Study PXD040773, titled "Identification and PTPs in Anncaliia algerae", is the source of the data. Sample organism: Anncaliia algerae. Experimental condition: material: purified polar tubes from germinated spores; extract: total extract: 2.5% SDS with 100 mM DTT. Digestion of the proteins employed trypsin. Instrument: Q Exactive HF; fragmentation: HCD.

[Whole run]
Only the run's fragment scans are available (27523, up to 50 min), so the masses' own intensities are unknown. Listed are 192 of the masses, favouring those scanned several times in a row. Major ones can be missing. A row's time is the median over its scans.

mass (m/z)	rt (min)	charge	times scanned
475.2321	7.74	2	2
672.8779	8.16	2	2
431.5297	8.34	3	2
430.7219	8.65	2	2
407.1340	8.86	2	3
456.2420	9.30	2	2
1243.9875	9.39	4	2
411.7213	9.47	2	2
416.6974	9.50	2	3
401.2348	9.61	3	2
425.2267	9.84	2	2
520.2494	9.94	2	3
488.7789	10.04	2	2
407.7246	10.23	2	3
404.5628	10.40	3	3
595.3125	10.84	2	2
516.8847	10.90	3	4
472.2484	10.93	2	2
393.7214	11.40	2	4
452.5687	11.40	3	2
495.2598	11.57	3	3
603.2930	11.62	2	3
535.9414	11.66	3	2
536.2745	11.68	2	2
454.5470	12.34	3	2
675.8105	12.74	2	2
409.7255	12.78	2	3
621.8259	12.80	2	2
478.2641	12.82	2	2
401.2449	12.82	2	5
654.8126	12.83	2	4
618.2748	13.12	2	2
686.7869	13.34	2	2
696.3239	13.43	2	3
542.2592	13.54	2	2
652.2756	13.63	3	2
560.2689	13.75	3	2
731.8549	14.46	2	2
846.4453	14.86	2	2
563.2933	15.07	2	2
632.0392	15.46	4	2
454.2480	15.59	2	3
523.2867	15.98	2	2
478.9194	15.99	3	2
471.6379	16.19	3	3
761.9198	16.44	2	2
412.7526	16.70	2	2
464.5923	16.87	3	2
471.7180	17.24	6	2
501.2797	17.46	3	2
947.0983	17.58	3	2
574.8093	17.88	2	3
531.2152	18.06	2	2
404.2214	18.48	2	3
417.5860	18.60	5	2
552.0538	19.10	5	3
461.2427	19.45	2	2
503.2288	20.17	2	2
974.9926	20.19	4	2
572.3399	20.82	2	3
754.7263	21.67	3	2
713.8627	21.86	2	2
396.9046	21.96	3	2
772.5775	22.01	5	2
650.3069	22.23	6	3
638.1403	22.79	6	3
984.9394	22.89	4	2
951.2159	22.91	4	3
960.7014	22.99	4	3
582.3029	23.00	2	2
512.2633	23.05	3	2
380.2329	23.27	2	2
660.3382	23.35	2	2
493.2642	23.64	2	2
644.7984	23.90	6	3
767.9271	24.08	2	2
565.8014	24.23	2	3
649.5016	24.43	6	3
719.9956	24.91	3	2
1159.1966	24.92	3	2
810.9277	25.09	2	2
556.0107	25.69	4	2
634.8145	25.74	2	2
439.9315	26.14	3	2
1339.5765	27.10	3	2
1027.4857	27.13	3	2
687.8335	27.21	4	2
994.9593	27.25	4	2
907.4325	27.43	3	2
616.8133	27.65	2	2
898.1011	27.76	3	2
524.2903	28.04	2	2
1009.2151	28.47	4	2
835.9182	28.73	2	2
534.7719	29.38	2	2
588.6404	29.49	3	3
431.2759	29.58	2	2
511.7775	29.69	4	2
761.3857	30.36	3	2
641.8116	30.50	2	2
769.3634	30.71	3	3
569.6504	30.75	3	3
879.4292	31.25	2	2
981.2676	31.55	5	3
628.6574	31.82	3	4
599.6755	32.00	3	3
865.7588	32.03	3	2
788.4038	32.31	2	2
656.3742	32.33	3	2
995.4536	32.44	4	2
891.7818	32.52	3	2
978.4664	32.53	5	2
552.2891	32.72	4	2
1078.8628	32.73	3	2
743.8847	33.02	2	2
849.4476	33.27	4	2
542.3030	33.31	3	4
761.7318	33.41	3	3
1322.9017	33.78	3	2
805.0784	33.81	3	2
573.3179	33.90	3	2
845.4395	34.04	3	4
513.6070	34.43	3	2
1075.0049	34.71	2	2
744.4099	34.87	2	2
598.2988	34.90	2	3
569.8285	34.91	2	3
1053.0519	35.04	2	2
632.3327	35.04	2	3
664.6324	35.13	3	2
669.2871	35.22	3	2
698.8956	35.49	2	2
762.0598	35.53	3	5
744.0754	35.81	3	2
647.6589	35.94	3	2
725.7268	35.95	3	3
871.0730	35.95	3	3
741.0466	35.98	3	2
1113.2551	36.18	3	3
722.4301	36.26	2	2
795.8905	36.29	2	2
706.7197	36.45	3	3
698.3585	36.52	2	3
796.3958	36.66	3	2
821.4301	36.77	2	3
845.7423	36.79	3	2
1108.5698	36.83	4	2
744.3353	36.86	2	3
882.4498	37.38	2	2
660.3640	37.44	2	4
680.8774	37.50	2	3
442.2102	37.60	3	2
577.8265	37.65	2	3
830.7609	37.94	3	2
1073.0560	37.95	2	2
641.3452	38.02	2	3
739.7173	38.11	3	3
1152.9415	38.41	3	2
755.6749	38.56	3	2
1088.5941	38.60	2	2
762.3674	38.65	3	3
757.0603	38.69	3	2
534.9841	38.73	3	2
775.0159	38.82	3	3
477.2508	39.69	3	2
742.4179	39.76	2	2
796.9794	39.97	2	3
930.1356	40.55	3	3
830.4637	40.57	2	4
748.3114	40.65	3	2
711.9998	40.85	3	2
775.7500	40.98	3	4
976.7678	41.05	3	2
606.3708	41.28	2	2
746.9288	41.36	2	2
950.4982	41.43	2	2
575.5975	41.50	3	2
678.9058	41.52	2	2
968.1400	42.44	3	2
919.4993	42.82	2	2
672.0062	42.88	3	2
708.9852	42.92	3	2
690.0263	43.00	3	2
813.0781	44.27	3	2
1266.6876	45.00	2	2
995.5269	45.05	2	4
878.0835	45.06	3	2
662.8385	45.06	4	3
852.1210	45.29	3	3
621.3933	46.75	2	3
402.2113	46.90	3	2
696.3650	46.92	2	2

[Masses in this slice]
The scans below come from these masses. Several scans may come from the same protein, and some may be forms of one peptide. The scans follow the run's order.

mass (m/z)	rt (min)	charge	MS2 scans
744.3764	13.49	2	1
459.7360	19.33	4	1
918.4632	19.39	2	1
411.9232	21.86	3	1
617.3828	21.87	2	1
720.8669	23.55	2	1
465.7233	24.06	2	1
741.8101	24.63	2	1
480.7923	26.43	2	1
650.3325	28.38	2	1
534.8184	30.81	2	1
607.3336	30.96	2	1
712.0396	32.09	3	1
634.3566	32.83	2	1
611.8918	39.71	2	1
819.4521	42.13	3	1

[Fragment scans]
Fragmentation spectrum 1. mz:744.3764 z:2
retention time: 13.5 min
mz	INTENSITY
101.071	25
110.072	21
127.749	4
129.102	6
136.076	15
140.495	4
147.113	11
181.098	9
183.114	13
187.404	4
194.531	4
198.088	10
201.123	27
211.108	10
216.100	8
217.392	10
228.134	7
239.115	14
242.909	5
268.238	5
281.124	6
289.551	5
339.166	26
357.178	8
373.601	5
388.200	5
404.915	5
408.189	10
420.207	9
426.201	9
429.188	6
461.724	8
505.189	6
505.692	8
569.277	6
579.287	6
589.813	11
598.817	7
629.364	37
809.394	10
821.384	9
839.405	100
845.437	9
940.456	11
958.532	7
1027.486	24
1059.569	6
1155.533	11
What each peak is:
| m/z | ion |
|---|---|
| 147.113 | y(1) +K |
| 629.364 | y(6) |
| 845.437 | y(8) +TD |
| 1059.569 | y(10) +TI |
| 598.817 | y(11)++ +H |
| 429.188 | b(3) +YQH |
| 1027.486 | b(9) |
| 129.102 | y(1)-H2O |
| 589.813 | y(11)-H2O++ |
| 101.071 | Imm-Q |
| 110.072 | Imm-H |
| 136.076 | Imm-Y |
Call: YQHTITDPANTVK - high

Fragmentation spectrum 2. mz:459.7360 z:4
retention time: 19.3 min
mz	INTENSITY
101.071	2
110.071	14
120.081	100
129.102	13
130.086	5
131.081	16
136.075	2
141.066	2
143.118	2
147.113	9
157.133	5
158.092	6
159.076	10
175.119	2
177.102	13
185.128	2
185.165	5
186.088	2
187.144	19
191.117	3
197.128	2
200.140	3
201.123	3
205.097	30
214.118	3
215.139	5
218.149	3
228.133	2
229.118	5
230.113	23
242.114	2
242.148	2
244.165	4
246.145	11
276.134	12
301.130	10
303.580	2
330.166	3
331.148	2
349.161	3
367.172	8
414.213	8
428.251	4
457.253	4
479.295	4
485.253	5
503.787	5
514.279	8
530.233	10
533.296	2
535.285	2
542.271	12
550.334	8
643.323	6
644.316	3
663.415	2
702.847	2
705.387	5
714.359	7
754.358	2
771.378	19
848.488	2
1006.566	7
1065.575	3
What each peak is:
| m/z | ion |
|---|---|
| 147.113 | y(1) +K |
| 218.149 | y(2) +A |
| 1065.575 | y(9) |
| 533.296 | y(9)++ |
| 702.847 | y(12)++ +DSH |
| 214.118 | b(2) +VN |
| 129.102 | y(1)-H2O |
| 130.086 | y(1)-NH3 |
| 200.140 | y(2)-H2O |
| 201.123 | y(2)-NH3 |
| 414.213 | b(4)-H2O |
| 101.071 | Imm-Q |
| 110.071 | Imm-H |
| 120.081 | Imm-F |
Call: VNAFDSHPC[Carbamidomethyl]HIQIVAK - high

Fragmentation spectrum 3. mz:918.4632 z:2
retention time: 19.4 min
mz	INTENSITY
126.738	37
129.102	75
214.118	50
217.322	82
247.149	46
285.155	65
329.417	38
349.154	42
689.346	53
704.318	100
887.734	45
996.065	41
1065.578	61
What each peak is:
| m/z | ion |
|---|---|
| 1065.578 | y(9) |
| 214.118 | b(2) +VN |
| 285.155 | b(3) +A |
| 129.102 | y(1)-H2O |
Call: VNAFDSHPC[Carbamidomethyl]HIQIVAK - low

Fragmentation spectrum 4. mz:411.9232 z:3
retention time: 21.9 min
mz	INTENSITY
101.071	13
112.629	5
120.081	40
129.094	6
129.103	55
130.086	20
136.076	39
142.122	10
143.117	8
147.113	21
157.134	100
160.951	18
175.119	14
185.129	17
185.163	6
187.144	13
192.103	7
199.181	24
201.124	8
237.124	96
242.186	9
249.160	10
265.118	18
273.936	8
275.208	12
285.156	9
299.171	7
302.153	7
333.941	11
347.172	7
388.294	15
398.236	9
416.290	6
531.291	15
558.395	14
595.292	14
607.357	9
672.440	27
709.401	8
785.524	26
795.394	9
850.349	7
What each peak is:
| m/z | ion |
|---|---|
| 147.113 | y(1) +K |
| 275.208 | y(2) +K |
| 388.294 | y(3) +I |
| 558.395 | y(5) +AV |
| 672.440 | y(6) +N |
| 785.524 | y(7) +L |
| 185.129 | b(2) +AI |
| 129.103 | y(1)-H2O |
| 130.086 | y(1)-NH3 |
| 157.134 | a(2) |
| 285.156 | internal-NAV |
| 299.171 | internal-LNA |
| 136.076 | Imm-Y |
Call: AITYLNAVIKK - very high

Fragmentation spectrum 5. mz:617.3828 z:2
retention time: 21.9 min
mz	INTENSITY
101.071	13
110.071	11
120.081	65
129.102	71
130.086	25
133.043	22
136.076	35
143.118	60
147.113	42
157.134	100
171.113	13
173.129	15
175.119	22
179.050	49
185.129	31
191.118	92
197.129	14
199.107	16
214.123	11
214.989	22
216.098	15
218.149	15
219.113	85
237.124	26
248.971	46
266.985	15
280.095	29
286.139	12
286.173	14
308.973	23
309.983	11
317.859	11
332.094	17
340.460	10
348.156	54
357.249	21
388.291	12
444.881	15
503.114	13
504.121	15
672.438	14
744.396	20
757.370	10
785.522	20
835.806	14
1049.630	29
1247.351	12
Same neutral mass as scan 4, in a different charge state and at about the same time. Shared peaks include scan 4's b(2), y(1), y(3), y(6) and y(7).
What each peak is:
| m/z | ion |
|---|---|
| 147.113 | y(1) +K |
| 388.291 | y(3) +IK |
| 672.438 | y(6) +NAV |
| 785.522 | y(7) +L |
| 1049.630 | y(9) +TY |
| 185.129 | b(2) +AI |
| 286.173 | b(3) +T |
| 129.102 | y(1)-H2O |
| 130.086 | y(1)-NH3 |
| 157.134 | a(2) |
| 136.076 | Imm-Y |
Call: AITYLNAVIKK - very high

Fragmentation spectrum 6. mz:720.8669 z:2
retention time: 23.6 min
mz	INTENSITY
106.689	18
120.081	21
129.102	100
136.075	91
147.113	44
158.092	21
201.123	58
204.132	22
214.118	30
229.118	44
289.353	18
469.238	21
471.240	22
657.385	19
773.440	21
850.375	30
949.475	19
What each peak is: -
Call: no peptide assigned

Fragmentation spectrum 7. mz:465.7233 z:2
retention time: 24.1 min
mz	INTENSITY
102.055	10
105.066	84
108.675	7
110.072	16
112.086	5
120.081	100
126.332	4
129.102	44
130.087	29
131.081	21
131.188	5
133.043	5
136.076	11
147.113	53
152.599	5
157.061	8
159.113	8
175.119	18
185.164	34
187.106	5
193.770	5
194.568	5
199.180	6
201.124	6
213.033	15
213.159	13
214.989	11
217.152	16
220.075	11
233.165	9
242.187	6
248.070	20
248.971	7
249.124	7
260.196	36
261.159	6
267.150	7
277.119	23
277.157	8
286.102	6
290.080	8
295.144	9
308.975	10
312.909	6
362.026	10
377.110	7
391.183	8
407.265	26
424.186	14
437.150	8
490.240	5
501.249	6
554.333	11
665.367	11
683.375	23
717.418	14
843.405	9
What each peak is:
| m/z | ion |
|---|---|
| 147.113 | y(1) +K |
| 260.196 | y(2) +L |
| 407.265 | y(3) +F |
| 554.333 | y(4) +F |
| 683.375 | y(5) +E |
| 843.405 | y(6) +C[Carbamidomethyl] |
| 248.070 | b(2) +SC[Carbamidomethyl] |
| 377.110 | b(3) +E |
| 129.102 | y(1)-H2O |
| 130.087 | y(1)-NH3 |
| 242.187 | y(2)-H2O |
| 665.367 | y(5)-H2O |
| 220.075 | a(2) |
| 424.186 | internal-EFF |
| 437.150 | internal-C[Carbamidomethyl]EF |
| 102.055 | Imm-E |
| 120.081 | Imm-F |
| 133.043 | Imm-C(cam) |
Call: SC[Carbamidomethyl]EFFLK - very high

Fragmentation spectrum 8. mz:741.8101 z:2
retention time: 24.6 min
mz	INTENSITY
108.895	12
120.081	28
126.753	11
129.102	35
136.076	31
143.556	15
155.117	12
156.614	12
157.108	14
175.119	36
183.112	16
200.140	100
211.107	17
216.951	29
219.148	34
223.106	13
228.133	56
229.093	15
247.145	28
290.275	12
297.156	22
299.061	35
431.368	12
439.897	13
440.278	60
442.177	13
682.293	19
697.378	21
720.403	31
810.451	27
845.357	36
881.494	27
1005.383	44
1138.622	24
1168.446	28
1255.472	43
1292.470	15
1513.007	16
What each peak is:
| m/z | ion |
|---|---|
| 175.119 | y(1) +R |
| 682.293 | y(5) |
| 845.357 | y(6) +Y |
| 1005.383 | y(7) +C[Carbamidomethyl] |
| 1168.446 | y(8) +Y |
| 1255.472 | y(9) +S |
| 228.133 | b(2) +NL |
| 157.108 | y(1)-H2O |
| 211.107 | b(2)-NH3 |
| 297.156 | b(3)-H2O |
| 200.140 | a(2) |
| 120.081 | Imm-F |
| 136.076 | Imm-Y |
Call: NLSYC[Carbamidomethyl]YC[Carbamidomethyl]FAER - very high

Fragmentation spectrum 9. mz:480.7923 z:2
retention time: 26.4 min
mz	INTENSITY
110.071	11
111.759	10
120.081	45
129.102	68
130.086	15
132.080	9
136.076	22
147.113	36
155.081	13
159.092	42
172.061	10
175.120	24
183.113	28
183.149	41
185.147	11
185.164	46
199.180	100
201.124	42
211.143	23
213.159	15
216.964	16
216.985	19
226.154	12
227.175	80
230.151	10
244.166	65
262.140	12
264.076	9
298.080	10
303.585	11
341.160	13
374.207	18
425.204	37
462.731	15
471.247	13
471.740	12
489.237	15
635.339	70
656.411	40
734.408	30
What each peak is:
| m/z | ion |
|---|---|
| 147.113 | y(1) +K |
| 262.140 | y(2) +D |
| 425.204 | y(3) +Y |
| 635.339 | y(5) +PI |
| 734.408 | y(6) +V |
| 227.175 | b(2) +IL |
| 129.102 | y(1)-H2O |
| 130.086 | y(1)-NH3 |
| 199.180 | a(2) |
| 374.207 | internal-PIY |
| 489.237 | internal-PIYD |
| 136.076 | Imm-Y |
Call: ILVPIYDK - high

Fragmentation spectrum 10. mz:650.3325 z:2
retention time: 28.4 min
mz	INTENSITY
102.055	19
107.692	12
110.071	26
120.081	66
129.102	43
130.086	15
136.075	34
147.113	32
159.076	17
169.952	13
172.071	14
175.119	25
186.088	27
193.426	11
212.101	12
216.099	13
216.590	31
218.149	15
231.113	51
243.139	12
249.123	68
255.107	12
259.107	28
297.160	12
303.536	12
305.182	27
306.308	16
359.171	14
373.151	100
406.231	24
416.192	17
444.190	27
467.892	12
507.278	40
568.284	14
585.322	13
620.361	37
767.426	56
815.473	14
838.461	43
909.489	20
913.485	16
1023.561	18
What each peak is:
| m/z | ion |
|---|---|
| 147.113 | y(1) +K |
| 218.149 | y(2) +A |
| 305.182 | y(3) +S |
| 406.231 | y(4) +T |
| 507.278 | y(5) +T |
| 620.361 | y(6) +L |
| 767.426 | y(7) +F |
| 838.461 | y(8) +A |
| 909.489 | y(9) +A |
| 1023.561 | y(10) +N |
| 129.102 | y(1)-H2O |
| 130.086 | y(1)-NH3 |
| 259.107 | b(2)-H2O |
| 373.151 | b(3)-H2O |
| 444.190 | b(4)-H2O |
| 102.055 | a(1) |
| 249.123 | a(2) |
| 159.076 | internal-SA |
| 186.088 | internal-NA |
| 120.081 | Imm-F |
Call: EFNAAFLTTSAK - very high

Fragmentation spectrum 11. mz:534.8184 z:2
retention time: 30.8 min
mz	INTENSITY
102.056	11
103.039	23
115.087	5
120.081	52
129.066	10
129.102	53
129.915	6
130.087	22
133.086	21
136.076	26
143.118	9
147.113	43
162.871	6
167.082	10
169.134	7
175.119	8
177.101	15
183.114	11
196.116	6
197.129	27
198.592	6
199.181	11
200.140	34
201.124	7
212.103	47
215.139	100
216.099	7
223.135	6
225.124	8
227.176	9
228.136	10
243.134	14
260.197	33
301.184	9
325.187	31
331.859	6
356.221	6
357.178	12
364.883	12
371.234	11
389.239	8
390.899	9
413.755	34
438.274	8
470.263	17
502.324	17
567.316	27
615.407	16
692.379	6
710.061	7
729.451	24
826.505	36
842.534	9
What each peak is:
| m/z | ion |
|---|---|
| 147.113 | y(1) +K |
| 260.197 | y(2) +I |
| 389.239 | y(3) +E |
| 502.324 | y(4) +I |
| 615.407 | y(5) +I |
| 729.451 | y(6) +N |
| 826.505 | y(7) +P |
| 413.755 | y(7)++ |
| 243.134 | b(2) +EI |
| 567.316 | b(5) +PNI |
| 129.102 | y(1)-H2O |
| 130.087 | y(1)-NH3 |
| 356.221 | y(6)-H2O++ |
| 225.124 | b(2)-H2O |
| 102.056 | a(1) |
| 215.139 | a(2) |
| 199.181 | internal-II-CO |
| 200.140 | internal-NI-CO |
| 212.103 | internal-PN |
| 227.176 | internal-II |
| 228.136 | internal-NI |
| 325.187 | internal-IPN |
| 438.274 | internal-IPNI |
| 470.263 | internal-NIIE |
Call: EIPNIIEIK - very high

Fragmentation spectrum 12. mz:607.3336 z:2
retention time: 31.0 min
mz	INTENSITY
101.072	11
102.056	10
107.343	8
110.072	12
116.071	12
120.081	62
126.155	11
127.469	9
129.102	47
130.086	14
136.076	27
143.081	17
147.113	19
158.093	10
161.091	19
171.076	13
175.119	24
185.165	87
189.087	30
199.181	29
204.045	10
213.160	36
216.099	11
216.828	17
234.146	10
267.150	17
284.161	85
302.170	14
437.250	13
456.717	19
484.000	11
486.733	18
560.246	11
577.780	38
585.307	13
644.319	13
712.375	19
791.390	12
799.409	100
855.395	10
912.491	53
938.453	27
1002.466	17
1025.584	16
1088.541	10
What each peak is:
| m/z | ion |
|---|---|
| 175.119 | y(1) +R |
| 437.250 | y(3) +VY |
| 712.375 | y(5) +QF |
| 799.409 | y(6) +S |
| 912.491 | y(7) +I |
| 1025.584 | y(8) +L |
| 189.087 | b(2) +ST |
| 302.170 | b(3) +L |
| 158.093 | y(1)-NH3 |
| 171.076 | b(2)-H2O |
| 284.161 | b(3)-H2O |
| 161.091 | a(2) |
| 216.099 | internal-SQ |
| 101.072 | Imm-Q |
| 120.081 | Imm-F |
| 136.076 | Imm-Y |
Call: STLISQFVYR - very high

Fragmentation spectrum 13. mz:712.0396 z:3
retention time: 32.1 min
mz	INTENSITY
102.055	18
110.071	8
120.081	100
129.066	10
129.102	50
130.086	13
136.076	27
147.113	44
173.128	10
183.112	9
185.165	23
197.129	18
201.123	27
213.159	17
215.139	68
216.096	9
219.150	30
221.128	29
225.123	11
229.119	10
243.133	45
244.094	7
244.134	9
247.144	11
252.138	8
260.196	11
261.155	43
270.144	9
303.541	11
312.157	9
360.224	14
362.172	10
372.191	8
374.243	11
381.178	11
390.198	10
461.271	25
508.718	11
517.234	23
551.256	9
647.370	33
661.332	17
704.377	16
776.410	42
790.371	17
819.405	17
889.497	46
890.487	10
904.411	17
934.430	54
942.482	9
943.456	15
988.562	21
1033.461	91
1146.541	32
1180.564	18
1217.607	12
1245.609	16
What each peak is:
| m/z | ion |
|---|---|
| 147.113 | y(1) +K |
| 261.155 | y(2) +N |
| 360.224 | y(3) +V |
| 461.271 | y(4) +T |
| 647.370 | y(6) +SV |
| 776.410 | y(7) +E |
| 889.497 | y(8) +L |
| 988.562 | y(9) +V |
| 661.332 | b(5) |
| 790.371 | b(6) +E |
| 904.411 | b(7) +N |
| 1033.461 | b(8) +E |
| 517.234 | b(8)++ |
| 1146.541 | b(9) +L |
| 1245.609 | b(10) +V |
| 129.102 | y(1)-H2O |
| 130.086 | y(1)-NH3 |
| 244.134 | y(2)-NH3 |
| 508.718 | b(8)-NH3++ |
| 1217.607 | a(10) |
| 173.128 | internal-VT-CO |
| 183.112 | internal-VT-H2O |
| 185.165 | internal-LV-CO |
| 201.123 | internal-VT |
| 213.159 | internal-LV |
| 215.139 | internal-EI-CO |
| 216.096 | internal-EN-CO |
| 225.123 | internal-EI-H2O |
| 229.119 | internal-ID |
| 243.133 | internal-EI |
| 244.094 | internal-EN |
| 102.055 | Imm-E |
| 120.081 | Imm-F |
Call: FREIDENELVLESVTVNK - very high

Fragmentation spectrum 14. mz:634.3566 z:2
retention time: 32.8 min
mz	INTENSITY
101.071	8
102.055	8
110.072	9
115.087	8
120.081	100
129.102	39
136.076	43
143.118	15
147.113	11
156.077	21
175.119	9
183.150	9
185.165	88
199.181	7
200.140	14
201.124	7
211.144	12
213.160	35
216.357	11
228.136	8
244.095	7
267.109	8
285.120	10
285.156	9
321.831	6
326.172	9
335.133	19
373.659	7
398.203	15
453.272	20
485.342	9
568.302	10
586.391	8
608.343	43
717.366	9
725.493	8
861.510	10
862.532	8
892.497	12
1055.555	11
What each peak is:
| m/z | ion |
|---|---|
| 156.077 | y(1) +H |
| 285.120 | y(2) +E |
| 398.203 | y(3) +L |
| 608.343 | y(5) +PI |
| 892.497 | y(8) +GNL |
| 1055.555 | y(9) +Y |
| 213.160 | b(2) +IV |
| 267.109 | y(2)-H2O |
| 185.165 | a(2) |
| 183.150 | internal-LP-CO |
| 200.140 | internal-NL-CO |
| 211.144 | internal-LP |
| 228.136 | internal-NL |
| 285.156 | internal-GNL |
| 335.133 | internal-YGN |
| 453.272 | internal-PILE |
| 102.055 | Imm-E |
| 110.072 | Imm-H |
| 136.076 | Imm-Y |
Call: IVYGNLPILEH - very high

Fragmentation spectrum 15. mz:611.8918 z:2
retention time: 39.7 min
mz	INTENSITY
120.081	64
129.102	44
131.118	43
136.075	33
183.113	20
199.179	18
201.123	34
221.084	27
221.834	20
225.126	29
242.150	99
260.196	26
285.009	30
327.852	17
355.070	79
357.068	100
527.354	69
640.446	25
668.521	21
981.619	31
What each peak is:
| m/z | ion |
|---|---|
| 260.196 | y(2) +IK |
| 527.354 | y(5) +PGI |
| 242.150 | b(2) +IQ |
| 129.102 | y(1)-H2O |
| 225.126 | b(2)-NH3 |
Call: IQLLDLPGIIK - high

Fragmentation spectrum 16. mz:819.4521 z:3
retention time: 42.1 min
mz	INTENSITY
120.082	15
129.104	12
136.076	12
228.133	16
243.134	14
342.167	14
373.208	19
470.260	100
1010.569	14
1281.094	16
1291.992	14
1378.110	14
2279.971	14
What each peak is:
| m/z | ion |
|---|---|
| 373.208 | y(3) +PEK |
| 470.260 | y(4) +P |
| 1010.569 | y(9) |
| 129.104 | y(1)-H2O |
| 228.133 | internal-LN |
| 243.134 | internal-IE |
Call: GGTLIEHDGILNLLEIAQVPPEK - low

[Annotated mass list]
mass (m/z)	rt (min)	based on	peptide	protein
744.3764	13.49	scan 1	YQHTITDPANTVK	Ribosomal protein L22 (A0A059F431)
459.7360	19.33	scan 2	VNAFDSHPC[Carbamidomethyl]HIQIVAK	Ribosomal protein L22 (A0A059F431)
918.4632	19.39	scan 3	VNAFDSHPC[Carbamidomethyl]HIQIVAK (uncertain)	Ribosomal protein L22 (A0A059F431), if the peptide is right
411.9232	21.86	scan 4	AITYLNAVIKK	Ribosomal protein L22 (A0A059F431)
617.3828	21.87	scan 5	AITYLNAVIKK	Ribosomal protein L22 (A0A059F431)
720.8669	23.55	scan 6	unknown	-
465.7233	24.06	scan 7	SC[Carbamidomethyl]EFFLK	Ribosomal protein L22 (A0A059F431)
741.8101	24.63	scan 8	NLSYC[Carbamidomethyl]YC[Carbamidomethyl]FAER	B box-type domain-containing protein (A0A059EXS1)
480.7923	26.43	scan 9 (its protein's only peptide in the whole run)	ILVPIYDK	Sec23/Sec24 trunk domain-containing protein (A0A059EYG8) (rests on one peptide)
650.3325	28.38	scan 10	EFNAAFLTTSAK	Small GTP-binding protein domain (A0A059F541)
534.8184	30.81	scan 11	EIPNIIEIK	B box-type domain-containing protein (A0A059EXS1)
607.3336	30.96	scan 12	STLISQFVYR	Small GTP-binding protein domain (A0A059F541)
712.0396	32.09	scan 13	FREIDENELVLESVTVNK	Ribosomal protein L22 (A0A059F431)
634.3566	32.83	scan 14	IVYGNLPILEH	UTP--glucose-1-phosphate uridylyltransferase (A0A059F400)
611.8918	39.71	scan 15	IQLLDLPGIIK	OBG-type G domain-containing protein (A0A059EZC9)
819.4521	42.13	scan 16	GGTLIEHDGILNLLEIAQVPPEK (uncertain)	UTP--glucose-1-phosphate uridylyltransferase (A0A059F400), if the peptide is right

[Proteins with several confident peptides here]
- Scans 1, 2, 4, 5, 7 and 13: 5 peptides of Ribosomal protein L22 (H312_00889, A0A059F431). These scans cover residues 4-16, 44-54, 87-93, 104-121 and 136-151 of its 172 residues. Scan 3 may belong here too.
- Scans 8 and 11: 2 peptides of B box-type domain-containing protein (H312_02958, A0A059EXS1). These scans cover residues 187-197 and 375-383 of its 406 residues.
- Scans 10 and 12: 2 peptides of Small GTP-binding protein domain (H312_00250, A0A059F541). These scans cover residues 45-54 and 169-180 of its 220 residues.